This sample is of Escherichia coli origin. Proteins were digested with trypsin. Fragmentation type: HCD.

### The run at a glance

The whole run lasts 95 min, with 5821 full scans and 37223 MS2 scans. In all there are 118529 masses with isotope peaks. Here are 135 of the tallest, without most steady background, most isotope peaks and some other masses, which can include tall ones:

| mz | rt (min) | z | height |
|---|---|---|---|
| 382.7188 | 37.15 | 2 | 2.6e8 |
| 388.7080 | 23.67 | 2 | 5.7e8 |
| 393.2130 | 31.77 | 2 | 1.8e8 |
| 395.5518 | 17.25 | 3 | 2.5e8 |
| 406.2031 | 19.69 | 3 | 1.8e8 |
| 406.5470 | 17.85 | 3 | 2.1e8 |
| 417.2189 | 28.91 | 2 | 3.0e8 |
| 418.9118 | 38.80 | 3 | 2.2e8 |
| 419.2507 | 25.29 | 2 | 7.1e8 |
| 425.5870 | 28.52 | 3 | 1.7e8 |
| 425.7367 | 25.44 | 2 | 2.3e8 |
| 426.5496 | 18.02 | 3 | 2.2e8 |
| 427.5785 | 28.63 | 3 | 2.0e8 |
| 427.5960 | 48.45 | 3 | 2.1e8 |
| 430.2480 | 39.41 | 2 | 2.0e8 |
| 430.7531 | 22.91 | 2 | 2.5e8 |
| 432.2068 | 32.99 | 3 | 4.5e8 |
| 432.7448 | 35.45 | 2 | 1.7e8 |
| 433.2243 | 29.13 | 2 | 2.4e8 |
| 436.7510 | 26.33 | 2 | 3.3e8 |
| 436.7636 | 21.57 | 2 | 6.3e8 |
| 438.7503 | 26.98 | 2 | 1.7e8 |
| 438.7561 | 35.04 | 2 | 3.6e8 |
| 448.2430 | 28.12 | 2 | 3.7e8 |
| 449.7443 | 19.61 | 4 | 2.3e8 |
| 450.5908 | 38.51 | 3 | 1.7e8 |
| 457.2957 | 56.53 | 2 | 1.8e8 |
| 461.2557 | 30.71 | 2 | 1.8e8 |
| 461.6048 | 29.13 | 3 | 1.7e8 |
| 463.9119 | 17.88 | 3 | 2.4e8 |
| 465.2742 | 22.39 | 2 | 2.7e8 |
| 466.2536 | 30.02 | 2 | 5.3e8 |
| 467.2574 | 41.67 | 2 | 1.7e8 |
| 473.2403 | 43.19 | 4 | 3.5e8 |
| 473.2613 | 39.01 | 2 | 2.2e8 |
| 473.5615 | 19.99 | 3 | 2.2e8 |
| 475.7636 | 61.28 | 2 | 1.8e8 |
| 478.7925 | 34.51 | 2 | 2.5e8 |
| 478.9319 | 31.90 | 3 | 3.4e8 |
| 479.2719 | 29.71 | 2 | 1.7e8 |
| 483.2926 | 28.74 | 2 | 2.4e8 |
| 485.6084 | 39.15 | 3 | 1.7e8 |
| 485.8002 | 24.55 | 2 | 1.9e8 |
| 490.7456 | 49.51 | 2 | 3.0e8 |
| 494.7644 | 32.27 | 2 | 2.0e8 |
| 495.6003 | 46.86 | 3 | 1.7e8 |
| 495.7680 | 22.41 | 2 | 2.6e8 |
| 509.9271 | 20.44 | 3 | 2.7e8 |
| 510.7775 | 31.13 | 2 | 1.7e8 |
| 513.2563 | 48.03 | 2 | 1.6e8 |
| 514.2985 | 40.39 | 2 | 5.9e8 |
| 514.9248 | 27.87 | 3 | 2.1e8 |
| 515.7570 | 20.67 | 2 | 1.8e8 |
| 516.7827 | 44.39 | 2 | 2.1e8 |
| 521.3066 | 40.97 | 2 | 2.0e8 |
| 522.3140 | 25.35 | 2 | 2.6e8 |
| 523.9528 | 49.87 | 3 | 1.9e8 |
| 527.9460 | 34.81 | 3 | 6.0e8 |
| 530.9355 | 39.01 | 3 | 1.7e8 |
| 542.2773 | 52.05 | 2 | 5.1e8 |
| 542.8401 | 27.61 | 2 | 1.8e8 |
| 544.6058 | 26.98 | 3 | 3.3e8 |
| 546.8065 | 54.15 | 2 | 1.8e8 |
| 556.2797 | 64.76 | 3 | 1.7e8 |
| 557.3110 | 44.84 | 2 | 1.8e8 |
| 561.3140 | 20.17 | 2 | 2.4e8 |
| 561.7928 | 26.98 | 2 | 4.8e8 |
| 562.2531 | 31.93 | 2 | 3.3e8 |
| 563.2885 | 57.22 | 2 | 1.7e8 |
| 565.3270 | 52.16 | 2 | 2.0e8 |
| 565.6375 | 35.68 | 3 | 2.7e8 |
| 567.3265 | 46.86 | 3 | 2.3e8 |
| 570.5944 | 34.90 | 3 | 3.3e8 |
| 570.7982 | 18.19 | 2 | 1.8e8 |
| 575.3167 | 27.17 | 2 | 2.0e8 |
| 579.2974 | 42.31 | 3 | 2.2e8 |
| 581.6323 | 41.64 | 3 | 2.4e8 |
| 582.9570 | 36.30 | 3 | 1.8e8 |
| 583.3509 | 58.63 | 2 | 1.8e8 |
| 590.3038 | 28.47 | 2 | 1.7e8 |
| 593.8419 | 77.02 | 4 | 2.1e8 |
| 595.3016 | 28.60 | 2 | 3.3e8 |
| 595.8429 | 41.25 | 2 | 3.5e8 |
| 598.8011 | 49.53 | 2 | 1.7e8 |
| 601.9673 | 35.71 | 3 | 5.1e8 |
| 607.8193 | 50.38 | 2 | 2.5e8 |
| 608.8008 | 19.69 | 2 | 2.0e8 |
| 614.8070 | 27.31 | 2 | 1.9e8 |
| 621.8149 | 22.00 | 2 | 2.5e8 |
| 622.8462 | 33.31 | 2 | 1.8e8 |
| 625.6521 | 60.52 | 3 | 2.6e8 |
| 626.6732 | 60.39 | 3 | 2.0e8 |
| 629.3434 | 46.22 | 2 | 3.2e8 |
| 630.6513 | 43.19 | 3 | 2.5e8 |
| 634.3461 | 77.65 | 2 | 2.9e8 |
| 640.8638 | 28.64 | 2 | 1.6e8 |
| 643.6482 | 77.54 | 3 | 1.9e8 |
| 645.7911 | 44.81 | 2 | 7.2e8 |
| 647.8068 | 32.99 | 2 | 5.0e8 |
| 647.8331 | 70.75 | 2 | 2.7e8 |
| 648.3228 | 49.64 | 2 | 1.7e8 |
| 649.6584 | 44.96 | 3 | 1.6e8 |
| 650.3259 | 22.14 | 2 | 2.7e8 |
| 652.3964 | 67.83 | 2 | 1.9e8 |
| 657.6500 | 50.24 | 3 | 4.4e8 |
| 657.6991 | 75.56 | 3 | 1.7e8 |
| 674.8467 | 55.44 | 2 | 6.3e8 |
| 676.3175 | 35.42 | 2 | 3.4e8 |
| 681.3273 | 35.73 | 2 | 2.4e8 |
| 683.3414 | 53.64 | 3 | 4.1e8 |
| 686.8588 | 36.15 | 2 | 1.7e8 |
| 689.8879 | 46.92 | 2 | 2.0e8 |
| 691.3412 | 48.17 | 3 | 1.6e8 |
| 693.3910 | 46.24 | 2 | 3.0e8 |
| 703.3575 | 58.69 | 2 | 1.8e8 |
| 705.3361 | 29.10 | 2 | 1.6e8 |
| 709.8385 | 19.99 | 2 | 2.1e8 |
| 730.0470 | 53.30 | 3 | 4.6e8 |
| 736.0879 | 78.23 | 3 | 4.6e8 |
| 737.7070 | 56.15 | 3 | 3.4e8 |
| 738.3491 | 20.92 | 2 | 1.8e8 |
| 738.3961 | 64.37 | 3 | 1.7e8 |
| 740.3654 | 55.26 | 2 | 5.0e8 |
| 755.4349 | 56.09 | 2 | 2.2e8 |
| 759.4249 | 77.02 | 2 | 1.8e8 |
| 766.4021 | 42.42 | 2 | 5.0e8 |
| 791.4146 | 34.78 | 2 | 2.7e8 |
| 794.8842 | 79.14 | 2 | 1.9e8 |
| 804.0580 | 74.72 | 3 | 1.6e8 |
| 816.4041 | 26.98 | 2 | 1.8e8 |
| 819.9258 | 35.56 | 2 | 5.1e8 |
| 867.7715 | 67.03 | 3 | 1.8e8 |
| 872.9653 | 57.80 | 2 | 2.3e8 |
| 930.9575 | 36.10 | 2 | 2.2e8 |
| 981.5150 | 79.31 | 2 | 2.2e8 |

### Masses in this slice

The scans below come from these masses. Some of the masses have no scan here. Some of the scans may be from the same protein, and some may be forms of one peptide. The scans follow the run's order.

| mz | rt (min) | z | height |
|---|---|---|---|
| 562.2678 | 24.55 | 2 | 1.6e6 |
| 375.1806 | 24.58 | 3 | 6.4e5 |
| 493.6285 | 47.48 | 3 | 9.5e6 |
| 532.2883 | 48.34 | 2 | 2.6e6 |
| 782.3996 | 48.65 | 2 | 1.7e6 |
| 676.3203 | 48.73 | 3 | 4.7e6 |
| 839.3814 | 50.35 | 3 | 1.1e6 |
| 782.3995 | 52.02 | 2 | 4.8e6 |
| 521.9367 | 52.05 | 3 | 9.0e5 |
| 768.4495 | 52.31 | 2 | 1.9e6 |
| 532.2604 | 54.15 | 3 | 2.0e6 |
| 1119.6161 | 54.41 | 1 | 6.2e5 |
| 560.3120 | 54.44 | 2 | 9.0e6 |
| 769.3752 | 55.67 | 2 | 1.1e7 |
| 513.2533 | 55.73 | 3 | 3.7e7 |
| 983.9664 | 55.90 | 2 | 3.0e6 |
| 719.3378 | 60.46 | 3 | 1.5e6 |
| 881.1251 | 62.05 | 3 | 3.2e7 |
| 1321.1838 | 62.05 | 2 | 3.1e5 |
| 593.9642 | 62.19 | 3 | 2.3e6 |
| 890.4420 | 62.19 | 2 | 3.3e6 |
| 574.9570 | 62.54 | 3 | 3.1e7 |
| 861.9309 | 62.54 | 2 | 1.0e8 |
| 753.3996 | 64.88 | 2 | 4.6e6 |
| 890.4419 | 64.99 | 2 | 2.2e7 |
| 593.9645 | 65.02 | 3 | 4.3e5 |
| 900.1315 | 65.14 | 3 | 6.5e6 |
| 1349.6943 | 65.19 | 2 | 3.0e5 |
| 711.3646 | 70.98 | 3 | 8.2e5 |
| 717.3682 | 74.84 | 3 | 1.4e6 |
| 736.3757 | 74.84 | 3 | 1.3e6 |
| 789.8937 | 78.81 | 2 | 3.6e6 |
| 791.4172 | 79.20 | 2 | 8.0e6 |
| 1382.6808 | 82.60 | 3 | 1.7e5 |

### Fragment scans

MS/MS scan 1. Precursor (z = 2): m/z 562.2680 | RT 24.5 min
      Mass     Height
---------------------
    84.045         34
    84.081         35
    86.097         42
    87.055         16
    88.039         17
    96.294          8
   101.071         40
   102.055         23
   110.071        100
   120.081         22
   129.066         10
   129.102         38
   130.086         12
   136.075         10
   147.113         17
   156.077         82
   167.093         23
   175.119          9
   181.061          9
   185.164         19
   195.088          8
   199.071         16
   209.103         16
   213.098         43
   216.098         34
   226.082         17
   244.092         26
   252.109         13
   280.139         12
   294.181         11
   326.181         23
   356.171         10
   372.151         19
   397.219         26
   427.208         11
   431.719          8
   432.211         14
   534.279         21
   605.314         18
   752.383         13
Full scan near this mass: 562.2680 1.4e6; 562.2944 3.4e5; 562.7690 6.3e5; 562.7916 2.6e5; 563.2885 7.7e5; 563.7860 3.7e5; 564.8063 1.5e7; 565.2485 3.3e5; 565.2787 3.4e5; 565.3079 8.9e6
Peak assignments: 156.077 -> y1, 213.098 -> y2, 326.181 -> y3, 397.219 -> y4, 534.279 -> y5, 605.314 -> y6, 752.383 -> y7, 244.092 -> b2, 372.151 -> b3, 195.088 -> y2-H2O, 432.211 -> y8-NH3²⁺, 226.082 -> b2-H2O, 87.055 -> a1, 216.098 -> a2, 209.103 -> internal AH, 280.139 -> internal AHA, 356.171 -> internal FAH, 427.208 -> internal FAHA, 84.045 -> E-H2O immonium, 86.097 -> L/I immonium, 101.071 -> Q immonium, 102.055 -> E immonium, 110.071 -> H immonium, 120.081 -> F immonium
Suggested sequence: NEQFAHALGH
Conf.: near certain, 99%
Protein: Epimerase family protein YfcH (yfcH, P77775)

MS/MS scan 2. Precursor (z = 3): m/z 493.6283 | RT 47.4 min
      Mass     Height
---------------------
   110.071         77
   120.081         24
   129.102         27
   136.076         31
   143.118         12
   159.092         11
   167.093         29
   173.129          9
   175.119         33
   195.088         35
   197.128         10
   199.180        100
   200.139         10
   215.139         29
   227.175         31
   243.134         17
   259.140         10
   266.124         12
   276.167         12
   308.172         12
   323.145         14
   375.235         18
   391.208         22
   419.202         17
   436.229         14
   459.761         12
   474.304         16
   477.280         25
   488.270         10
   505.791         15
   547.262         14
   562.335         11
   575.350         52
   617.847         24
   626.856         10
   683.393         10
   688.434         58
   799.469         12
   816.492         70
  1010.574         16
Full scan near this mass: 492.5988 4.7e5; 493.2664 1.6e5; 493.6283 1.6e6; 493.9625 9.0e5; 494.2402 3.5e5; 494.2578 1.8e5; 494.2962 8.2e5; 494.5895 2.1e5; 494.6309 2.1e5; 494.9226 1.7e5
Peak assignments: 175.119 -> y1, 276.167 -> y2, 375.235 -> y3, 474.304 -> y4, 575.350 -> y5, 688.434 -> y6, 816.492 -> y7, 477.280 -> y8²⁺, 1010.574 -> y9, 505.791 -> y9²⁺, 562.335 -> y10²⁺, 626.856 -> y11²⁺, 683.393 -> y12²⁺, 227.175 -> b2, 259.140 -> y2-NH3, 799.469 -> y7-NH3, 617.847 -> y11-H2O²⁺, 199.180 -> a2, 167.093 -> internal GH-CO, 195.088 -> internal GH, 197.128 -> internal IT-H2O, 215.139 -> internal IT, 243.134 -> internal LE, 266.124 -> internal HQ, 308.172 -> internal LGH, 323.145 -> internal GHQ, 436.229 -> internal LGHQ, 110.071 -> H immonium
Suggested sequence: LLELGHQITVVTR
Conf.: near certain, 99%
Protein: Epimerase family protein YfcH (yfcH, P77775)

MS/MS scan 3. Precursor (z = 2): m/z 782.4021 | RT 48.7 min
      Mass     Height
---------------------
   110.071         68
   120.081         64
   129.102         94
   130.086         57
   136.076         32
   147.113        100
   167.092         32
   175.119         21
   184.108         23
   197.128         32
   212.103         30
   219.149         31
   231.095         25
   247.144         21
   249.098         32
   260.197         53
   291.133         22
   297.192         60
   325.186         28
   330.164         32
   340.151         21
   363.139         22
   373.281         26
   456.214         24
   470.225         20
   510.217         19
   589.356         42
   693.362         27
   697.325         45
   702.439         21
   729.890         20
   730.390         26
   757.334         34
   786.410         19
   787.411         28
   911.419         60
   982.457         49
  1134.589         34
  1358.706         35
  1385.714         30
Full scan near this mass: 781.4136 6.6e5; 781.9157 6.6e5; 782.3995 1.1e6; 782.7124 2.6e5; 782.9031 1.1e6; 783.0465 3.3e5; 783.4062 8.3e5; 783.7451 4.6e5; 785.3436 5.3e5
Peak assignments: 147.113 -> y1, 260.197 -> y2, 373.281 -> y3, 589.356 -> y5, 702.439 -> y6, 129.102 -> y1-H2O, 130.086 -> y1-NH3, 330.164 -> internal EIS
Suggested sequence: [Acetyl]-M[Oxidation]QLNSTEISELIK
Conf.: very likely, 90%
Protein: ATP synthase subunit alpha (atpA, P0ABB2)

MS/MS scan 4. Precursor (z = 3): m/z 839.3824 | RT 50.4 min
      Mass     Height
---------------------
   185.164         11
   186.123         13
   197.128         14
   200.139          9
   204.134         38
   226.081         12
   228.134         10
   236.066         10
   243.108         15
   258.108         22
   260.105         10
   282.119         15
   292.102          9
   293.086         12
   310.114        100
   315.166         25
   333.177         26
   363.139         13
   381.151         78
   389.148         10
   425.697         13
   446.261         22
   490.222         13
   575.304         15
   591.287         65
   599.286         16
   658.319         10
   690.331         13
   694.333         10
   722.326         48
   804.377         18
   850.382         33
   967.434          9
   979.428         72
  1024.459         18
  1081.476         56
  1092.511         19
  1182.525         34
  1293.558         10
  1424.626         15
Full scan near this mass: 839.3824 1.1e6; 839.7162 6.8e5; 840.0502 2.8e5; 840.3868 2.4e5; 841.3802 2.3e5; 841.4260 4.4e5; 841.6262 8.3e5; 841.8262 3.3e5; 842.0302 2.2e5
Peak assignments: 204.134 -> y2, 333.177 -> y3, 446.261 -> y4, 575.304 -> y5, 690.331 -> y6, 804.377 -> y7, 967.434 -> y8, 1024.459 -> y9, 1081.476 -> y10, 1182.525 -> y11, 1424.626 -> y13, 310.114 -> b2, 381.151 -> b3, 591.287 -> b5, 722.326 -> b6, 850.382 -> b7, 425.697 -> b7²⁺, 979.428 -> b8, 490.222 -> b8²⁺, 1092.511 -> b9, 186.123 -> y2-H2O, 315.166 -> y3-H2O, 1293.558 -> y12-NH3, 292.102 -> b2-H2O, 363.139 -> b3-H2O, 282.119 -> a2, 694.333 -> a6, 200.139 -> internal IN-CO, 228.134 -> internal IN, 243.108 -> internal NQ, 258.108 -> internal QE, 260.105 -> internal MQ, 389.148 -> internal MQE, 599.286 -> internal PLMQE
Suggested sequence: [Carbamidomethyl]-DHAPLMQEINQTGGYNDEIEGK
Conf.: likely, 70%
Protein: ATP synthase subunit alpha (atpA, P0ABB2), if the peptide is right

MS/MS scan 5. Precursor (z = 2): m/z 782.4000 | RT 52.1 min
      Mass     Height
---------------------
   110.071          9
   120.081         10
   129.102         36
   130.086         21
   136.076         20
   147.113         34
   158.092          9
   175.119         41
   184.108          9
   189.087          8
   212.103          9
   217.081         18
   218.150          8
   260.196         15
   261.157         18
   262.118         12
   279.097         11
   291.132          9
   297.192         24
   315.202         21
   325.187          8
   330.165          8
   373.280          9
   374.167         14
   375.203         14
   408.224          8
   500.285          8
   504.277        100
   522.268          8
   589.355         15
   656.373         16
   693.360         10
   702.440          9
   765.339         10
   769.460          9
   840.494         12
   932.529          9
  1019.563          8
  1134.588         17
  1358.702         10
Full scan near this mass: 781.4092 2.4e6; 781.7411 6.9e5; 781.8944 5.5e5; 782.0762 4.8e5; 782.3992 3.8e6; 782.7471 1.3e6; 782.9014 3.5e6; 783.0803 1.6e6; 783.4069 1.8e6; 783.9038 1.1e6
Same precursor as scan 3, but 3 min later. The peaks in common include that scan's y1, y2, y3, y5 and y6.
Peak assignments: 147.113 -> y1, 260.196 -> y2, 373.280 -> y3, 589.355 -> y5, 702.440 -> y6, 932.529 -> y8, 1019.563 -> y9, 129.102 -> y1-H2O, 130.086 -> y1-NH3
Suggested sequence: [Acetyl]-M[Oxidation]QLNSTEISELIK
Conf.: near certain, 99%
Protein: ATP synthase subunit alpha (atpA, P0ABB2)

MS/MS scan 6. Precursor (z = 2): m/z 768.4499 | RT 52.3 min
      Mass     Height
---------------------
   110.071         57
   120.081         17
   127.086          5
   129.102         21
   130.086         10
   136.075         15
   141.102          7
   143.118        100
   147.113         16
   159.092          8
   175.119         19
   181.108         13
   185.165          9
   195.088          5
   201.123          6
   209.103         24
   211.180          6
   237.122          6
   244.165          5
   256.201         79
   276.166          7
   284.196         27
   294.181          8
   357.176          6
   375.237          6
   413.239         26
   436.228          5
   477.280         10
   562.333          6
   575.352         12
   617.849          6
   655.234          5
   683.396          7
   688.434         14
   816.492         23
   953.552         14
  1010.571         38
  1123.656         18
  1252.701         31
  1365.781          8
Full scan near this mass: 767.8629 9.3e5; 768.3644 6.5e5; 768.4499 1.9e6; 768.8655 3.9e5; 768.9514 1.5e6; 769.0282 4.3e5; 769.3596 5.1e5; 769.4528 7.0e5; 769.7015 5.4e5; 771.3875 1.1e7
Compared with scan 2, this peptide measures about 57.02 Da heavier. The peaks in common include that scan's y3, y5, y6, y7, y8²⁺, y9, y10²⁺ and y12²⁺. Shifted by that mass: that scan's b2 to 284.196.
Peak assignments: 175.119 -> y1, 276.166 -> y2, 375.237 -> y3, 575.352 -> y5, 688.434 -> y6, 816.492 -> y7, 953.552 -> y8, 477.280 -> y8²⁺, 1010.571 -> y9, 1123.656 -> y10, 562.333 -> y10²⁺, 1252.701 -> y11, 1365.781 -> y12, 683.396 -> y12²⁺, 284.196 -> b2, 413.239 -> b3, 617.849 -> y11-H2O²⁺, 143.118 -> a1, 256.201 -> a2, 195.088 -> internal GH, 201.123 -> internal TV, 436.228 -> internal LGHQ, 110.071 -> H immonium
Suggested sequence: [Carbamidomethyl]-LLELGHQITVVTR
Conf.: very likely, 85%
Protein: Epimerase family protein YfcH (yfcH, P77775)

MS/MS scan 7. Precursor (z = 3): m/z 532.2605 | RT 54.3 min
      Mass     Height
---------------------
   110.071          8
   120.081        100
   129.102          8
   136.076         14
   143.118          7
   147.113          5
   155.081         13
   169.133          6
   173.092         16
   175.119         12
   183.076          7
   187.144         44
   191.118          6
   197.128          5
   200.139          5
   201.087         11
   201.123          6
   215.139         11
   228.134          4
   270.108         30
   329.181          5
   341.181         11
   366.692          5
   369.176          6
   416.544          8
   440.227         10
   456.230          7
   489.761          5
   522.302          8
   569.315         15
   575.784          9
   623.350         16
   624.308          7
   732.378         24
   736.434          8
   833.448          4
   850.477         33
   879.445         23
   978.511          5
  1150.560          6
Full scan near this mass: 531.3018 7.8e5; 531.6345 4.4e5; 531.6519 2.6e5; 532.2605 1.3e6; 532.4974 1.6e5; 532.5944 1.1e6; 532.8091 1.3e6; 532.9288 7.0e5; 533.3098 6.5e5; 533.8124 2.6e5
Peak assignments: 175.119 -> y1, 456.230 -> y3, 569.315 -> y4, 732.378 -> y5, 366.692 -> y5²⁺, 879.445 -> y6, 440.227 -> y6²⁺, 978.511 -> y7, 489.761 -> y7²⁺, 1150.560 -> y9, 575.784 -> y9²⁺, 624.308 -> y10²⁺, 416.544 -> y10³⁺, 201.087 -> b2, 183.076 -> b2-H2O, 173.092 -> a2, 155.081 -> internal PG, 270.108 -> internal PGD, 369.176 -> internal PGDV, 110.071 -> H immonium, 120.081 -> F immonium, 136.076 -> Y immonium
Suggested sequence: EAFPGDVFYLH[Carbamidomethyl]SR
Conf.: likely, 75%
Protein: ATP synthase subunit alpha (atpA, P0ABB2), if the peptide is right

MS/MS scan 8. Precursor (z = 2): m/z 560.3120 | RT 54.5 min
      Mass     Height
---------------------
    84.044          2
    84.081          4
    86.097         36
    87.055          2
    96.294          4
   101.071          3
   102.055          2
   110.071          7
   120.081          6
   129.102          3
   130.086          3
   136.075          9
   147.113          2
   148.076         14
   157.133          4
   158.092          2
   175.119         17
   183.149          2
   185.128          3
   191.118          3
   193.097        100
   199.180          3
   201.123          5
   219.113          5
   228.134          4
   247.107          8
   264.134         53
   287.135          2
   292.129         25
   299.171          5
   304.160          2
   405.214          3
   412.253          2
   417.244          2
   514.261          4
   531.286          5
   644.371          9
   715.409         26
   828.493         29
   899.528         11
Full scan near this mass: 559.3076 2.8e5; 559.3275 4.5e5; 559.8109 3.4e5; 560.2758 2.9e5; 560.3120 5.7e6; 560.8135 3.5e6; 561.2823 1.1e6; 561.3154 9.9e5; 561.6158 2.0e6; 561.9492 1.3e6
Peak assignments: 175.119 -> y1, 304.160 -> y2, 417.244 -> y3, 531.286 -> y4, 644.371 -> y5, 715.409 -> y6, 828.493 -> y7, 899.528 -> y8, 292.129 -> b2, 405.214 -> b3, 158.092 -> y1-NH3, 287.135 -> y2-NH3, 514.261 -> y4-NH3, 193.097 -> a1, 264.134 -> a2, 157.133 -> internal AI-CO, 185.128 -> internal AI, 228.134 -> internal LN, 299.171 -> internal ALN, 412.253 -> internal IALN, 84.044 -> E-H2O immonium, 86.097 -> L/I immonium, 87.055 -> N immonium, 102.055 -> E immonium, 136.075 -> Y immonium
Suggested sequence: [Carbamidomethyl]-YAIALNLER
Conf.: very likely, 85%
Protein: ATP synthase subunit alpha (atpA, P0ABB2)

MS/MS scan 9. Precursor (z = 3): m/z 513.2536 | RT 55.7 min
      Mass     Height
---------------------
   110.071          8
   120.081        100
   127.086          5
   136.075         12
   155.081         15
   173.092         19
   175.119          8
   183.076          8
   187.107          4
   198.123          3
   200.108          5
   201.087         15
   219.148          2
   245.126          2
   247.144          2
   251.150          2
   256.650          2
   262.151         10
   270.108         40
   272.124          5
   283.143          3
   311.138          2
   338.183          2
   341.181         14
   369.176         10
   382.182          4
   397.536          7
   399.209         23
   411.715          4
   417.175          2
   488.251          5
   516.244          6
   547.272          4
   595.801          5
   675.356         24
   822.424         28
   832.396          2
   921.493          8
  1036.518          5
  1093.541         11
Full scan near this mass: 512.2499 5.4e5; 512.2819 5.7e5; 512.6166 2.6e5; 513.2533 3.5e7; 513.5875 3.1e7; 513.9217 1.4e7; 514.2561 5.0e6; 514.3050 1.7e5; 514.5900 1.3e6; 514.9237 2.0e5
Peak assignments: 175.119 -> y1, 262.151 -> y2, 399.209 -> y3, 200.108 -> y3²⁺, 256.650 -> y4²⁺, 675.356 -> y5, 338.183 -> y5²⁺, 822.424 -> y6, 411.715 -> y6²⁺, 921.493 -> y7, 1036.518 -> y8, 1093.541 -> y9, 547.272 -> y9²⁺, 595.801 -> y10²⁺, 397.536 -> y10³⁺, 201.087 -> b2, 245.126 -> y2-NH3, 382.182 -> y3-NH3, 183.076 -> b2-H2O, 173.092 -> a2, 127.086 -> internal PG-CO, 155.081 -> internal PG, 219.148 -> internal VF-CO, 247.144 -> internal VF, 251.150 -> internal LH, 270.108 -> internal PGD, 272.124 -> internal GDV, 283.143 -> internal FY-CO, 311.138 -> internal FY, 369.176 -> internal PGDV, 417.175 -> internal FPGD, 516.244 -> internal PGDVF, 110.071 -> H immonium, 120.081 -> F immonium, 136.075 -> Y immonium
Suggested sequence: EAFPGDVFYLHSR
Conf.: near certain, 99%
Protein: ATP synthase subunit alpha (atpA, P0ABB2)

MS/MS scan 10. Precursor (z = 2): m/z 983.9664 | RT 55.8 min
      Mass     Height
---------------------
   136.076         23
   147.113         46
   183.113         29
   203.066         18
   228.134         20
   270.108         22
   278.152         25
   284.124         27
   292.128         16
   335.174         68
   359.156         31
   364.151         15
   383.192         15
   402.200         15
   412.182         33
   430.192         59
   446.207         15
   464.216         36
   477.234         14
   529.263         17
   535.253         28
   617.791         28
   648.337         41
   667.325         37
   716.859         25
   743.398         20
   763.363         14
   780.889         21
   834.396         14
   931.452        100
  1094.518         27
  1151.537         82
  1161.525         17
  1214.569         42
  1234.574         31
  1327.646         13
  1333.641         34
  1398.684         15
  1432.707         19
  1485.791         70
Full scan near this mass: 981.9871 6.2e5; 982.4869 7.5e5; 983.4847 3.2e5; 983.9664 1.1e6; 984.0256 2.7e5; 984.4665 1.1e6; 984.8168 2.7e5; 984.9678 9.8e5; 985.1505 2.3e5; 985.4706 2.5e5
Peak assignments: nothing assigned
Suggested sequence: unknown

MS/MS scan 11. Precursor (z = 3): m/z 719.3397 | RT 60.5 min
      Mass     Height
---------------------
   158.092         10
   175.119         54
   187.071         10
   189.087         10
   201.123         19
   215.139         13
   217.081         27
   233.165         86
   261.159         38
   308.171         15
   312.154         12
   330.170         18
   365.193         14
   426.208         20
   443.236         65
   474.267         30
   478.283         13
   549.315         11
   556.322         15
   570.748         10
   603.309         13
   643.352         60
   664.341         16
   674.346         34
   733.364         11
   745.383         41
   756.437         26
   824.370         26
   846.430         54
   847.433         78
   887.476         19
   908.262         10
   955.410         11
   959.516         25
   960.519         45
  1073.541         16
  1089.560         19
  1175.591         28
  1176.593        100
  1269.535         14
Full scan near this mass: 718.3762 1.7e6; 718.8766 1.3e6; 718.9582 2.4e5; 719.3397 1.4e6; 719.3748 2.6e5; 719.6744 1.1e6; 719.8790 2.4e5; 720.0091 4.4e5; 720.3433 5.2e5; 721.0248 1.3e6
Peak assignments: 175.119 -> y1, 443.236 -> y4, 556.322 -> y5, 643.352 -> y6, 756.437 -> y7, 887.476 -> y8, 1073.541 -> y10, 308.171 -> b2, 365.193 -> b3, 549.315 -> b5, 664.341 -> b6, 824.370 -> b7, 955.410 -> b8, 570.748 -> b10²⁺, 1269.535 -> b11, 158.092 -> y1-NH3, 426.208 -> y4-NH3
Suggested sequence: [Carbamidomethyl]-IHGLADC[Carbamidomethyl]MQGEMISLPGNR
Conf.: toss-up, 60%
Other contenders: IH[Carbamidomethyl]GLADC[Carbamidomethyl]MQGEMISLPGNR, long shot, 15%
Same sequence; the site is what is uncertain.
Protein: ATP synthase subunit alpha (atpA, P0ABB2), if the peptide is right

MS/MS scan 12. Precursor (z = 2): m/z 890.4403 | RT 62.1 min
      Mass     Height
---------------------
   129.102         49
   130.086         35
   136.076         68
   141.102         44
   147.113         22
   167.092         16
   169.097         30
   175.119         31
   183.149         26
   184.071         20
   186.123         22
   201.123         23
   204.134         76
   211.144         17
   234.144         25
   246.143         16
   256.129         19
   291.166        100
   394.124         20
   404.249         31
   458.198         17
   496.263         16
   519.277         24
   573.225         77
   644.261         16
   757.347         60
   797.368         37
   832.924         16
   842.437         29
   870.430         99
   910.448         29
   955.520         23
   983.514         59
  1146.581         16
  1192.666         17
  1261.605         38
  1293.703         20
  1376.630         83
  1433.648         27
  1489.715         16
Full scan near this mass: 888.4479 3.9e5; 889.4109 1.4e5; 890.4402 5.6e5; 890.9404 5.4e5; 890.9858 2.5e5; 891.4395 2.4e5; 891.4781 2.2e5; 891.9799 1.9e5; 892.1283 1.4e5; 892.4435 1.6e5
Peak assignments: nothing assigned
Suggested sequence: unassigned

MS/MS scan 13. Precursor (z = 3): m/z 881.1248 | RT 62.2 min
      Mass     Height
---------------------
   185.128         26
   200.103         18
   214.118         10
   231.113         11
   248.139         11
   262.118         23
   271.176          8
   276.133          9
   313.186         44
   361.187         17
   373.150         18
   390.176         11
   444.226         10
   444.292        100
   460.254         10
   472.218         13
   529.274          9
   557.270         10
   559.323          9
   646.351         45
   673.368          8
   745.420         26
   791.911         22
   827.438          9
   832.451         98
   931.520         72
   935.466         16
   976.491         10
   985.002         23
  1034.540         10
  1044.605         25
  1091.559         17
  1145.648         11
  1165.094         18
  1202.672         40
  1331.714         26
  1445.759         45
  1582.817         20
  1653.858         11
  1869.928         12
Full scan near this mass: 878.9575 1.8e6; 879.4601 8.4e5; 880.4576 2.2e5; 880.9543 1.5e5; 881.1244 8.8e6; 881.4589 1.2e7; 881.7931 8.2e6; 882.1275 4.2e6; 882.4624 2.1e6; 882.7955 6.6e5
Peak assignments: 444.292 -> y4, 559.323 -> y5, 646.351 -> y6, 745.420 -> y7, 832.451 -> y8, 931.520 -> y9, 1044.605 -> y10, 1145.648 -> y11, 1202.672 -> y12, 1331.714 -> y13, 1445.759 -> y14, 1582.817 -> y15, 791.911 -> y15²⁺, 1653.858 -> y16, 827.438 -> y16²⁺, 1869.928 -> y18, 935.466 -> y18²⁺, 985.002 -> y19²⁺, 1034.540 -> y20²⁺, 1091.559 -> y21²⁺, 1165.094 -> y22²⁺, 185.128 -> b2, 313.186 -> b3, 460.254 -> b4, 673.368 -> b6, 271.176 -> y2-NH3, 976.491 -> y19-NH3²⁺, 557.270 -> b5-NH3, 200.103 -> internal AQ, 214.118 -> internal NV, 248.139 -> internal QF-CO, 262.118 -> internal FN, 276.133 -> internal QF, 361.187 -> internal FNV, 390.176 -> internal QFN
Suggested sequence: IAQFNVVSEAHNEGTIVSVSDGVIR
Conf.: near certain, 99%
Protein: ATP synthase subunit alpha (atpA, P0ABB2)

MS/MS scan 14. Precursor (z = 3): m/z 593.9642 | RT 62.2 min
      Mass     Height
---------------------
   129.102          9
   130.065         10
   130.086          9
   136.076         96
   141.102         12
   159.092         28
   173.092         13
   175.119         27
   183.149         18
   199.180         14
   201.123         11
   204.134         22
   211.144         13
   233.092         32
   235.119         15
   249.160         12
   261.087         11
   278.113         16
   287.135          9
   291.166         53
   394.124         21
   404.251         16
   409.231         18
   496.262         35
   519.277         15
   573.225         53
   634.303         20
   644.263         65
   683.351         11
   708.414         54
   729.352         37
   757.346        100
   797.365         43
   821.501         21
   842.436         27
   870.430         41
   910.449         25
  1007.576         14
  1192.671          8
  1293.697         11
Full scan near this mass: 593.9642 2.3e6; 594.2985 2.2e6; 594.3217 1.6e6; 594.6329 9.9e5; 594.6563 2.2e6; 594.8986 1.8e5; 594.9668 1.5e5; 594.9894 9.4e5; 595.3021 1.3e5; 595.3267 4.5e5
Peak assignments: nothing assigned
Suggested sequence: unassigned

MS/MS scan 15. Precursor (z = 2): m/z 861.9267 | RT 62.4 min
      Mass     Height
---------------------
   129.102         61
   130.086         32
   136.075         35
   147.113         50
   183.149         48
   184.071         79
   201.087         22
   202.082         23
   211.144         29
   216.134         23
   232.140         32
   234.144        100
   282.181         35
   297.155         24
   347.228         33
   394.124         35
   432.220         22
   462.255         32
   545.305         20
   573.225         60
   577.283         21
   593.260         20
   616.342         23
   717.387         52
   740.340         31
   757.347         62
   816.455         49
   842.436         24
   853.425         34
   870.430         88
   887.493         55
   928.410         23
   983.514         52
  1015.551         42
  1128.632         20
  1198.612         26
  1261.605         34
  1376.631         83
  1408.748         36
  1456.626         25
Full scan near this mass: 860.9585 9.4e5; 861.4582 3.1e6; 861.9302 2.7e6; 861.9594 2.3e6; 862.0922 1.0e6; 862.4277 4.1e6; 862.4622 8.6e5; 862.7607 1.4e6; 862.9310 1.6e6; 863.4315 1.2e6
Peak assignments: 147.113 -> y1, 234.144 -> y2, 347.228 -> y3, 462.255 -> y4, 577.283 -> y5, 740.340 -> y6, 853.425 -> y7, 573.225 -> b5, 757.347 -> b7, 870.430 -> b8, 983.514 -> b9, 1261.605 -> b11, 1376.631 -> b12, 129.102 -> y1-H2O, 130.086 -> y1-NH3, 216.134 -> y2-H2O, 842.436 -> a8, 394.124 -> internal YDD, 136.075 -> Y immonium
Suggested sequence: DRGEDALIIYDDLSK
Conf.: very likely, 90%
Protein: ATP synthase subunit alpha (atpA, P0ABB2)

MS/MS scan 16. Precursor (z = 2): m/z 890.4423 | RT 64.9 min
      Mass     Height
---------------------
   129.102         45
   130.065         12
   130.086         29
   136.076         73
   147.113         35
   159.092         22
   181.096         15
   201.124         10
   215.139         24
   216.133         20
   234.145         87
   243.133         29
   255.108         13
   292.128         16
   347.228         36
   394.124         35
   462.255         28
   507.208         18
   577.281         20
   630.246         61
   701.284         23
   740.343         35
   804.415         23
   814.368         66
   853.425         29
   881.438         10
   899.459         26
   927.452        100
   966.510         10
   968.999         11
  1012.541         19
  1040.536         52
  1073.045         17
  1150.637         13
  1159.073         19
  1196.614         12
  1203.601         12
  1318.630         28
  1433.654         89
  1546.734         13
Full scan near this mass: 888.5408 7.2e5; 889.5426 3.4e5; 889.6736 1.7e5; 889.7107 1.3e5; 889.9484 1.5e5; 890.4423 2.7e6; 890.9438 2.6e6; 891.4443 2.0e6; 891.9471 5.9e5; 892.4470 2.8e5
Peak assignments: 147.113 -> y1, 234.145 -> y2, 347.228 -> y3, 462.255 -> y4, 577.281 -> y5, 740.343 -> y6, 853.425 -> y7, 966.510 -> y8, 1150.637 -> y10, 804.415 -> y14²⁺, 630.246 -> b5, 701.284 -> b6, 814.368 -> b7, 927.452 -> b8, 1040.536 -> b9, 1203.601 -> b10, 1318.630 -> b11, 1433.654 -> b12, 1546.734 -> b13, 129.102 -> y1-H2O, 130.086 -> y1-NH3, 216.133 -> y2-H2O, 899.459 -> a8, 1012.541 -> a9, 881.438 -> p-H2O²⁺, 201.124 -> internal LS, 394.124 -> internal YDD, 507.208 -> internal IYDD, 136.076 -> Y immonium
Suggested sequence: [Carbamidomethyl]-DRGEDALIIYDDLSK
Conf.: toss-up, 45%
Other contenders: DRGED[Carbamidomethyl]ALIIYDDLSK, long shot, 10%; DRGE[Carbamidomethyl]DALIIYDDLSK, long shot, 10%; D[Carbamidomethyl]RGEDALIIYDDLSK, long shot, 10%
Same sequence; the site is what is uncertain.
Protein: ATP synthase subunit alpha (atpA, P0ABB2), if the peptide is right

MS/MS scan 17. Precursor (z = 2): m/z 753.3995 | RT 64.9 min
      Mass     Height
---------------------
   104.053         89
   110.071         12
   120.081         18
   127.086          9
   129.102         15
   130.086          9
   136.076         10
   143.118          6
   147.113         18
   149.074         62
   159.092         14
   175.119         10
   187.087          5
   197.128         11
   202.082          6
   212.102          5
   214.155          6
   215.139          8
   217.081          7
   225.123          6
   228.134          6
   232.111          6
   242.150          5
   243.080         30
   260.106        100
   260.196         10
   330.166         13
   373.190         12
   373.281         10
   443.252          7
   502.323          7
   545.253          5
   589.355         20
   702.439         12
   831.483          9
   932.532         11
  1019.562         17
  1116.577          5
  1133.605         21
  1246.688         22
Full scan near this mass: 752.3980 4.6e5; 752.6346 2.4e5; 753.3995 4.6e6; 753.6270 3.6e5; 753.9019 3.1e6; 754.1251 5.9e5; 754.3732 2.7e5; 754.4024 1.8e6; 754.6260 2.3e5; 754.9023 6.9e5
Against scan 5, the neutral mass is about 58.00 Da lighter. Recurring here: that scan's y1, y2, y3, y5, y6, y8 and y9.
Peak assignments: 147.113 -> y1, 260.196 -> y2, 373.281 -> y3, 502.323 -> y4, 589.355 -> y5, 702.439 -> y6, 831.483 -> y7, 932.532 -> y8, 1019.562 -> y9, 1133.605 -> y10, 1246.688 -> y11, 260.106 -> b2, 373.190 -> b3, 129.102 -> y1-H2O, 130.086 -> y1-NH3, 1116.577 -> y10-NH3, 243.080 -> b2-NH3, 232.111 -> a2, 202.082 -> internal NS, 214.155 -> internal QL-CO, 217.081 -> internal SE, 228.134 -> internal LN, 242.150 -> internal QL, 330.166 -> internal EIS, 443.252 -> internal ISEL, 104.053 -> M immonium
Suggested sequence: MQLNSTEISELIK
Conf.: near certain, 99%
Protein: ATP synthase subunit alpha (atpA, P0ABB2)

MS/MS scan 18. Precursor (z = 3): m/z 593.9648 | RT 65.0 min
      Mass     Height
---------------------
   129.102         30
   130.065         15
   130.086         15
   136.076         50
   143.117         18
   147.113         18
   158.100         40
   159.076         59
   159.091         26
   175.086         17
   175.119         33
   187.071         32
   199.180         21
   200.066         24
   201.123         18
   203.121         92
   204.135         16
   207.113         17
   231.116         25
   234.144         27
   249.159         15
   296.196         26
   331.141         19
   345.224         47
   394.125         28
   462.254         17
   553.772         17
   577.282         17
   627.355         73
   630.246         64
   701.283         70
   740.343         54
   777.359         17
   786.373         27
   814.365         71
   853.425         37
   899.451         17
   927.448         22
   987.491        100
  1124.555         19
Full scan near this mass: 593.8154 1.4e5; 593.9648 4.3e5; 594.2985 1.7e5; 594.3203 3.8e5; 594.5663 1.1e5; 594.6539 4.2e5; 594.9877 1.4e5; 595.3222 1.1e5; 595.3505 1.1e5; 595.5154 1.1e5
Peak assignments: 147.113 -> y1, 234.144 -> y2, 462.254 -> y4, 577.282 -> y5, 740.343 -> y6, 853.425 -> y7, 630.246 -> b5, 701.283 -> b6, 814.365 -> b7, 927.448 -> b8, 129.102 -> y1-H2O, 130.086 -> y1-NH3, 786.373 -> a7, 899.451 -> a8, 394.125 -> internal YDD, 136.076 -> Y immonium
Suggested sequence: [Carbamidomethyl]-DRGEDALIIYDDLSK
Conf.: toss-up, 45%
Other contenders: D[Carbamidomethyl]RGEDALIIYDDLSK, long shot, 5%; DRGED[Carbamidomethyl]ALIIYDDLSK, long shot, 5%; DRGE[Carbamidomethyl]DALIIYDDLSK, long shot, 5%
Same sequence; the site is what is uncertain.
Protein: ATP synthase subunit alpha (atpA, P0ABB2), if the peptide is right

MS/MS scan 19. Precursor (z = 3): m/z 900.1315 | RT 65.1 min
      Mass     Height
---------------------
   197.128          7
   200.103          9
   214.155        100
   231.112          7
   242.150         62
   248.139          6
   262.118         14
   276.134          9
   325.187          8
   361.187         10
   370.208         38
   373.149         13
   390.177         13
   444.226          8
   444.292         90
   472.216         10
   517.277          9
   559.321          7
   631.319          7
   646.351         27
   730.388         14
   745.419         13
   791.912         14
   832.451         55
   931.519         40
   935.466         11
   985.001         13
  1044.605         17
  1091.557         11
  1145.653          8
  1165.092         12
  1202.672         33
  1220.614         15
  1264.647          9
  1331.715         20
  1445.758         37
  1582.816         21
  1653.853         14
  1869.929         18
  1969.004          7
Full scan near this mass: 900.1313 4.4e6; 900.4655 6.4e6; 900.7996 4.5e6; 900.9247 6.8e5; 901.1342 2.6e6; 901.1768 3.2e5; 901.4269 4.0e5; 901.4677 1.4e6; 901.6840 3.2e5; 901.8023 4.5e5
Relative to scan 13, this peptide measures about 57.02 Da heavier. The peaks in common include scan 13's y15, y15²⁺, y16, y18, y18²⁺, y19²⁺, y21²⁺ and y22²⁺. Moved by the same mass: scan 13's b2 to 242.150, b3 to 370.208, b4 to 517.277, b6 to 730.388.
Peak assignments: 444.292 -> y4, 559.321 -> y5, 646.351 -> y6, 745.419 -> y7, 832.451 -> y8, 931.519 -> y9, 1044.605 -> y10, 1145.653 -> y11, 1202.672 -> y12, 1331.715 -> y13, 1445.758 -> y14, 1582.816 -> y15, 791.912 -> y15²⁺, 1653.853 -> y16, 1869.929 -> y18, 935.466 -> y18²⁺, 1969.004 -> y19, 985.001 -> y19²⁺, 1091.557 -> y21²⁺, 1165.092 -> y22²⁺, 1264.647 -> y24²⁺, 242.150 -> b2, 370.208 -> b3, 517.277 -> b4, 631.319 -> b5, 730.388 -> b6, 1220.614 -> y23-NH3²⁺, 214.155 -> a2, 200.103 -> internal AQ, 248.139 -> internal QF-CO, 262.118 -> internal FN, 276.134 -> internal QF, 361.187 -> internal FNV, 390.177 -> internal QFN
Suggested sequence: [Carbamidomethyl]-IAQFNVVSEAHNEGTIVSVSDGVIR
Conf.: very likely, 85%
Protein: ATP synthase subunit alpha (atpA, P0ABB2)

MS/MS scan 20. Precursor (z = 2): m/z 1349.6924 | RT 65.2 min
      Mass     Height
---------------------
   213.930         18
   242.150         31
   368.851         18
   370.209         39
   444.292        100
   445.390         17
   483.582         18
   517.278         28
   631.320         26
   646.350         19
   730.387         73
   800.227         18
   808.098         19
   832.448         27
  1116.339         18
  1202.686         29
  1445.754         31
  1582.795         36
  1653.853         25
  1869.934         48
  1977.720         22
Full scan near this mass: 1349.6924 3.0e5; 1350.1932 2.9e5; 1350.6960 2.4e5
The same neutral mass as scan 19, at another charge and at about the same time. Recurring here: scan 19's y4, y6, y8, y12, y14, y15, y16 and y18.
Peak assignments: 444.292 -> y4, 646.350 -> y6, 832.448 -> y8, 1202.686 -> y12, 1445.754 -> y14, 1582.795 -> y15, 1653.853 -> y16, 1869.934 -> y18, 242.150 -> b2, 370.209 -> b3, 517.278 -> b4, 631.320 -> b5, 730.387 -> b6
Suggested sequence: [Carbamidomethyl]-IAQFNVVSEAHNEGTIVSVSDGVIR
Conf.: likely, 75%
Protein: ATP synthase subunit alpha (atpA, P0ABB2), if the peptide is right

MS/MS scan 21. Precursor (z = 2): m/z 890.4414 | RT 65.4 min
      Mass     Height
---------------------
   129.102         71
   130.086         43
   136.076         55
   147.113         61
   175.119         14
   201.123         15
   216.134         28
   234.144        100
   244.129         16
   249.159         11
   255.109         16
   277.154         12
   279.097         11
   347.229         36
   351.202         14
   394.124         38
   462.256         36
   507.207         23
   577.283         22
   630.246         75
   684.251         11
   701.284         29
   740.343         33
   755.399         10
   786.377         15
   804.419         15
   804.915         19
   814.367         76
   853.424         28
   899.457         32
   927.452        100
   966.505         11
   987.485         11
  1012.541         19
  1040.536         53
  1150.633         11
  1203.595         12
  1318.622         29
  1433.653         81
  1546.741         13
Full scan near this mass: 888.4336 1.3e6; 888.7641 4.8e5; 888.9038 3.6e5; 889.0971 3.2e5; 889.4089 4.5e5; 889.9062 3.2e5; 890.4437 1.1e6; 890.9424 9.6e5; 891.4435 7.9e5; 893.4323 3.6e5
Peak assignments: 147.113 -> y1, 234.144 -> y2, 347.229 -> y3, 462.256 -> y4, 577.283 -> y5, 740.343 -> y6, 853.424 -> y7, 966.505 -> y8, 1150.633 -> y10, 804.419 -> y14²⁺, 630.246 -> b5, 701.284 -> b6, 814.367 -> b7, 927.452 -> b8, 1040.536 -> b9, 1203.595 -> b10, 1318.622 -> b11, 1433.653 -> b12, 1546.741 -> b13, 129.102 -> y1-H2O, 130.086 -> y1-NH3, 216.134 -> y2-H2O, 684.251 -> b6-NH3, 786.377 -> a7, 899.457 -> a8, 1012.541 -> a9, 201.123 -> internal LS, 249.159 -> internal IY-CO, 277.154 -> internal IY, 279.097 -> internal YD, 394.124 -> internal YDD, 507.207 -> internal IYDD, 136.076 -> Y immonium, 804.915 -> y14²⁺ isotope
Suggested sequence: [Carbamidomethyl]-DRGEDALIIYDDLSK
Conf.: toss-up, 45%
Other contenders: DRGED[Carbamidomethyl]ALIIYDDLSK, long shot, 15%; DRGE[Carbamidomethyl]DALIIYDDLSK, long shot, 15%; D[Carbamidomethyl]RGEDALIIYDDLSK, long shot, 10%
Same sequence; the site is what is uncertain.
Protein: ATP synthase subunit alpha (atpA, P0ABB2), if the peptide is right

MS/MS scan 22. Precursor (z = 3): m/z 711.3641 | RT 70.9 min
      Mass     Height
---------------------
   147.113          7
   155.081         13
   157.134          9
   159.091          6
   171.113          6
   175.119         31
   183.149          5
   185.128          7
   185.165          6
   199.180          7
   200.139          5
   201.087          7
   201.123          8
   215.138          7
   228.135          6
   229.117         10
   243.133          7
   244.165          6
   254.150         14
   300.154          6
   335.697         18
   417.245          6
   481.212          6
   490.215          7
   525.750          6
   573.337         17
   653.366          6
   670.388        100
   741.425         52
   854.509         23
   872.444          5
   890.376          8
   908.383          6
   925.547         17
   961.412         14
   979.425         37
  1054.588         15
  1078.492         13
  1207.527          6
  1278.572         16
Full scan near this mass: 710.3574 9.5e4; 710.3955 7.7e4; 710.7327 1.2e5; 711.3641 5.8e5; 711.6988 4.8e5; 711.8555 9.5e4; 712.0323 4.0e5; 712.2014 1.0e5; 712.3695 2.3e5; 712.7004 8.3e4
Peak assignments: 175.119 -> y1, 417.245 -> y3, 573.337 -> y5, 670.388 -> y6, 335.697 -> y6²⁺, 741.425 -> y7, 854.509 -> y8, 925.547 -> y9, 1054.588 -> y10, 155.081 -> b2, 908.383 -> b9, 979.425 -> b10, 490.215 -> b10²⁺, 1078.492 -> b11, 1207.527 -> b12, 1278.572 -> b13, 653.366 -> y6-NH3, 890.376 -> b9-H2O, 961.412 -> b10-H2O, 481.212 -> b10-H2O²⁺, 157.134 -> internal AI-CO, 171.113 -> internal AV, 185.128 -> internal AI, 201.087 -> internal EA, 201.123 -> internal LD-CO, 215.138 -> internal IE-CO, 229.117 -> internal LD, 243.133 -> internal IE, 254.150 -> internal PGV, 300.154 -> internal AVE
Suggested sequence: GPLDHD[Dehydrated]GFSAVEAIAPGVIER
Conf.: long shot, 35%
Other contenders: GPLD[Dehydrated]HDGFSAVEAIAPGVIER, long shot, 35%; GPLDHDGFS[Dehydrated]AVEAIAPGVIER, long shot, 10%
Same sequence; the site is what is uncertain.
Protein: ATP synthase subunit alpha (atpA, P0ABB2)

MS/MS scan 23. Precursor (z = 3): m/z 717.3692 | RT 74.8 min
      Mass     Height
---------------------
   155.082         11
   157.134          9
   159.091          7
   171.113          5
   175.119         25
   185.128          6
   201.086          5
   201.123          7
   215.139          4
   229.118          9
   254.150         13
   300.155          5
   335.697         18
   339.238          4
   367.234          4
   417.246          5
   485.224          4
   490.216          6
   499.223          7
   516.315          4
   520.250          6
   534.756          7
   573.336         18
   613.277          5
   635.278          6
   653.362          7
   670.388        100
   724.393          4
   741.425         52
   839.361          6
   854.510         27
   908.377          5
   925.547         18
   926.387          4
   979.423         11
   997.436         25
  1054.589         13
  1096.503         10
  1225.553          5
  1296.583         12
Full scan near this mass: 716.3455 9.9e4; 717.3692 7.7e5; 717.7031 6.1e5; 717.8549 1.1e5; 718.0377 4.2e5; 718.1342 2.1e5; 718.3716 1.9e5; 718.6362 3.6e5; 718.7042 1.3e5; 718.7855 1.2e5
Peak assignments: 175.119 -> y1, 417.246 -> y3, 516.315 -> y4, 573.336 -> y5, 670.388 -> y6, 335.697 -> y6²⁺, 741.425 -> y7, 854.510 -> y8, 925.547 -> y9, 1054.589 -> y10, 155.082 -> b2, 520.250 -> b5, 635.278 -> b6, 839.361 -> b8, 997.436 -> b10, 499.223 -> b10²⁺, 1096.503 -> b11, 1225.553 -> b12, 613.277 -> b12²⁺, 1296.583 -> b13, 653.362 -> y6-NH3, 724.393 -> y7-NH3, 979.423 -> b10-H2O, 490.216 -> b10-H2O²⁺, 157.134 -> internal AI-CO, 171.113 -> internal AV, 185.128 -> internal AI, 201.086 -> internal EA, 201.123 -> internal LD-CO, 229.118 -> internal LD, 254.150 -> internal PGV, 300.155 -> internal AVE, 367.234 -> internal PGVI
Suggested sequence: GPLDHDGFSAVEAIAPGVIER
Conf.: near certain, 99%
Protein: ATP synthase subunit alpha (atpA, P0ABB2)

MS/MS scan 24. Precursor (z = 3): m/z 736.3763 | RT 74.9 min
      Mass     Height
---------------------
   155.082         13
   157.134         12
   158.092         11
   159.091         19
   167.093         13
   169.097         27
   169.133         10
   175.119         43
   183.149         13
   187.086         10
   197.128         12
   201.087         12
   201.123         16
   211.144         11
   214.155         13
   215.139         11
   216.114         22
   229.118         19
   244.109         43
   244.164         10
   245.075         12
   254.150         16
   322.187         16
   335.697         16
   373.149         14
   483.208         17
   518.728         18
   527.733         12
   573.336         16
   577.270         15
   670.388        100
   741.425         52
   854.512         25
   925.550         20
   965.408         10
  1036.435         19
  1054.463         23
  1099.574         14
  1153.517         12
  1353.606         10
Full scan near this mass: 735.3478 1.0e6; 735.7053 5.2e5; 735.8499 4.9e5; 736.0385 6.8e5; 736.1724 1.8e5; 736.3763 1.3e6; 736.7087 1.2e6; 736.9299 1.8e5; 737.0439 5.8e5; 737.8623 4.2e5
Peak assignments: nothing assigned
Suggested sequence: unknown

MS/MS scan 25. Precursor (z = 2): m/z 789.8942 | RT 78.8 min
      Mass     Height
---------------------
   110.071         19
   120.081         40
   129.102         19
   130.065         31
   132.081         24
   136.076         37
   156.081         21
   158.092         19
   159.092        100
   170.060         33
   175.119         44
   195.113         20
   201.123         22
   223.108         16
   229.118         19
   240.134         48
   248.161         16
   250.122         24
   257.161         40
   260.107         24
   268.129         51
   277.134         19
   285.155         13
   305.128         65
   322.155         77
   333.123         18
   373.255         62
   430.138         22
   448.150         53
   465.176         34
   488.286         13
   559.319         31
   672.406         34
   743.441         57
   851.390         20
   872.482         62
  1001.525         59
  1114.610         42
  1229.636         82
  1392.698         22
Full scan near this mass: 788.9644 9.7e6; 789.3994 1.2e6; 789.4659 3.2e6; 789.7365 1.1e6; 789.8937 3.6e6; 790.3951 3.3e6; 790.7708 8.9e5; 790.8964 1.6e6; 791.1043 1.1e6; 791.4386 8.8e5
Peak assignments: 175.119 -> y1, 373.255 -> y3, 488.286 -> y4, 559.319 -> y5, 672.406 -> y6, 743.441 -> y7, 872.482 -> y8, 1001.525 -> y9, 1114.610 -> y10, 1229.636 -> y11, 1392.698 -> y12, 465.176 -> b3, 158.092 -> y1-NH3, 257.161 -> y2-NH3, 322.155 -> a2, 201.123 -> internal DL-CO, 229.118 -> internal DL, 136.076 -> Y immonium, 159.092 -> W immonium
Suggested sequence: WYDLEEALADVVR
Conf.: near certain, 99%
Protein: Epimerase family protein YfcH (yfcH, P77775)

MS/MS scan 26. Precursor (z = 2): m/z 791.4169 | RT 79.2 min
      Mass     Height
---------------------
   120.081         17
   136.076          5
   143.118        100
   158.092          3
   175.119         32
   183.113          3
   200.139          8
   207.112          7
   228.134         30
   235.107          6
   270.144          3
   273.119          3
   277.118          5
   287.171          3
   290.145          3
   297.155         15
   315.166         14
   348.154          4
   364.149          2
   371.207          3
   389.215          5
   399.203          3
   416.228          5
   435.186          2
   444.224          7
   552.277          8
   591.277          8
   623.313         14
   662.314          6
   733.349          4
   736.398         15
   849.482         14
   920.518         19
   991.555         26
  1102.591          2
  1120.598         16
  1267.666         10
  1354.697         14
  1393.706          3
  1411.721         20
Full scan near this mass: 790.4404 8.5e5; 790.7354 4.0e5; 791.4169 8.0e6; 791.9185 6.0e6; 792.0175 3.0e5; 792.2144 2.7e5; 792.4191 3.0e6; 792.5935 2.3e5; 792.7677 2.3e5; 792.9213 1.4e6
Peak assignments: 175.119 -> y1, 290.145 -> y2, 389.215 -> y3, 552.277 -> y4, 623.313 -> y5, 736.398 -> y6, 849.482 -> y7, 920.518 -> y8, 991.555 -> y9, 1120.598 -> y10, 1267.666 -> y11, 1354.697 -> y12, 1411.721 -> y13, 228.134 -> b2, 315.166 -> b3, 591.277 -> b5, 662.314 -> b6, 733.349 -> b7, 158.092 -> y1-NH3, 273.119 -> y2-NH3, 371.207 -> y3-H2O, 1102.591 -> y10-H2O, 1393.706 -> y13-H2O, 297.155 -> b3-H2O, 444.224 -> b4-H2O, 143.118 -> a1, 200.139 -> a2, 287.171 -> a3, 207.112 -> internal SF-CO, 235.107 -> internal SF, 277.118 -> internal FE, 348.154 -> internal FEA, 364.149 -> internal SFE, 435.186 -> internal SFEA, 120.081 -> F immonium, 136.076 -> Y immonium
Suggested sequence: [Carbamidomethyl]-IGSFEAALLAYVDR
Conf.: very likely, 85%
Protein: ATP synthase subunit alpha (atpA, P0ABB2)

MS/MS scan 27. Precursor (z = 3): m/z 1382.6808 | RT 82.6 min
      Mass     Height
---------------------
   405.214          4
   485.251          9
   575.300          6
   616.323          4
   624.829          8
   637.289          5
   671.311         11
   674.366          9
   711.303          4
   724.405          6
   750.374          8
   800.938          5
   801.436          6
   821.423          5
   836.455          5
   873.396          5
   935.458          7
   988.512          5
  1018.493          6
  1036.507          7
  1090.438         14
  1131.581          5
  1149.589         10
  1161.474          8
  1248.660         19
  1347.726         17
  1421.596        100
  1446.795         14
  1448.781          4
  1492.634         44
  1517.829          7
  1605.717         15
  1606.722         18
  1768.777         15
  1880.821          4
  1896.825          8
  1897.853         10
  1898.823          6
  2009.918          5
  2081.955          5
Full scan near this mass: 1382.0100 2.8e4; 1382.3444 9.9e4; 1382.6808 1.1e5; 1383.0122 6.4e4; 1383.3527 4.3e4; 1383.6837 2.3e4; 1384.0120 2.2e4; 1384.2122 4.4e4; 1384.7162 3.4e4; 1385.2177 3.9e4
Peak assignments: 485.251 -> y3, 671.311 -> y5, 873.396 -> y7, 1090.438 -> y9, 1161.474 -> y10, 1421.596 -> y12, 711.303 -> y12²⁺, 1492.634 -> y13, 1605.717 -> y14, 1768.777 -> y15, 1896.825 -> y16, 2009.918 -> y17, 637.289 -> b6, 750.374 -> b7, 821.423 -> b8, 935.458 -> b9, 1036.507 -> b10, 1149.589 -> b11, 575.300 -> b11²⁺, 1248.660 -> b12, 624.829 -> b12²⁺, 1347.726 -> b13, 674.366 -> b13²⁺, 1446.795 -> b14, 1517.829 -> b15, 1018.493 -> b10-H2O, 1131.581 -> b11-H2O, 616.323 -> b12-NH3²⁺, 800.938 -> b16-H2O²⁺, 801.436 -> b16-NH3²⁺, 836.455 -> b17-H2O²⁺, 988.512 -> b20-NH3²⁺, 405.214 -> internal LQY, 1606.722 -> y14 isotope
Suggested sequence: LEEHGALANTIVVVATASESAALQYLAPYAGC[Carbamidomethyl]AMGEYFR as its M+2 isotope
Conf.: near certain, 99%
Protein: ATP synthase subunit alpha (atpA, P0ABB2)

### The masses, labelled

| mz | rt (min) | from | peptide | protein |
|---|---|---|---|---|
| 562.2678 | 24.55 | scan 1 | NEQFAHALGH | yfcH |
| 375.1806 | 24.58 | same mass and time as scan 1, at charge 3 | NEQFAHALGH | yfcH |
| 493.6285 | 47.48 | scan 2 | LLELGHQITVVTR | yfcH |
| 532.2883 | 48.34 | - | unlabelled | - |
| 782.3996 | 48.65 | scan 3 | [Acetyl]-M[Oxidation]QLNSTEISELIK | atpA |
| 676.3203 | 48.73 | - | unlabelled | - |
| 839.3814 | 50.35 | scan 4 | [Carbamidomethyl]-DHAPLMQEINQTGGYNDEIEGK (uncertain) | atpA, if the peptide is right |
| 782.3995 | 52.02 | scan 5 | [Acetyl]-M[Oxidation]QLNSTEISELIK | atpA |
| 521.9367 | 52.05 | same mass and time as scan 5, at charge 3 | [Acetyl]-M[Oxidation]QLNSTEISELIK | atpA |
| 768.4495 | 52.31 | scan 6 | [Carbamidomethyl]-LLELGHQITVVTR | yfcH |
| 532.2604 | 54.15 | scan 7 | EAFPGDVFYLH[Carbamidomethyl]SR (uncertain) | atpA, if the peptide is right |
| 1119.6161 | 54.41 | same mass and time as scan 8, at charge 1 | [Carbamidomethyl]-YAIALNLER | atpA |
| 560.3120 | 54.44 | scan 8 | [Carbamidomethyl]-YAIALNLER | atpA |
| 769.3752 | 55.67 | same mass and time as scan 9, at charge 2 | EAFPGDVFYLHSR | atpA |
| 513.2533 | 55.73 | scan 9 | EAFPGDVFYLHSR | atpA |
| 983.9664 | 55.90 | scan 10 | unlabelled | - |
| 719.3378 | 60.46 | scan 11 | [Carbamidomethyl]-IHGLADC[Carbamidomethyl]MQGEMISLPGNR (uncertain) | atpA, if the peptide is right |
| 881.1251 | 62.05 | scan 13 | IAQFNVVSEAHNEGTIVSVSDGVIR | atpA |
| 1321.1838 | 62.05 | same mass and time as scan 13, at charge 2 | IAQFNVVSEAHNEGTIVSVSDGVIR | atpA |
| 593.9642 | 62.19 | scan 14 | unlabelled | - |
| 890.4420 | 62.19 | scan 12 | unlabelled | - |
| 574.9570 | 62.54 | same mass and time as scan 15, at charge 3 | DRGEDALIIYDDLSK | atpA |
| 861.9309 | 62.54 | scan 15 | DRGEDALIIYDDLSK | atpA |
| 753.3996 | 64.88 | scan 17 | MQLNSTEISELIK | atpA |
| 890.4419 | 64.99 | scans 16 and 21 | [Carbamidomethyl]-DRGEDALIIYDDLSK (only a guess) | atpA, if the peptide is right |
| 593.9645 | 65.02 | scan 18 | [Carbamidomethyl]-DRGEDALIIYDDLSK (only a guess) | atpA, if the peptide is right |
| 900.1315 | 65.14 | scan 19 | [Carbamidomethyl]-IAQFNVVSEAHNEGTIVSVSDGVIR | atpA |
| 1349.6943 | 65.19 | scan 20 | [Carbamidomethyl]-IAQFNVVSEAHNEGTIVSVSDGVIR (uncertain) | atpA, if the peptide is right |
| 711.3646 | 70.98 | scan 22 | GPLDHD[Dehydrated]GFSAVEAIAPGVIER (site uncertain) | atpA |
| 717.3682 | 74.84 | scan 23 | GPLDHDGFSAVEAIAPGVIER | atpA |
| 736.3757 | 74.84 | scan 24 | unlabelled | - |
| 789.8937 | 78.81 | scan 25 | WYDLEEALADVVR | yfcH |
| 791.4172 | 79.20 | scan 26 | [Carbamidomethyl]-IGSFEAALLAYVDR | atpA |
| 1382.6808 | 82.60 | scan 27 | LEEHGALANTIVVVATASESAALQYLAPYAGC[Carbamidomethyl]AMGEYFR as its M+2 isotope | atpA |

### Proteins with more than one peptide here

- Scans 1, 2, 6 and 25: 3 peptides of Epimerase family protein YfcH (yfcH, P77775). These scans cover residues 20-32, 230-239 and 285-297 of its 297 residues.
- Scans 3, 5, 8, 9, 13, 15, 17, 19, 22, 23, 26 and 27: 8 peptides of ATP synthase subunit alpha (atpA, P0ABB2). These scans cover residues 1-13, 16-40, 60-68, 119-139, 212-265, 284-296 and 464-477 of its 513 residues. Scans 4, 7, 11, 16, 18, 20 and 21 may belong here too.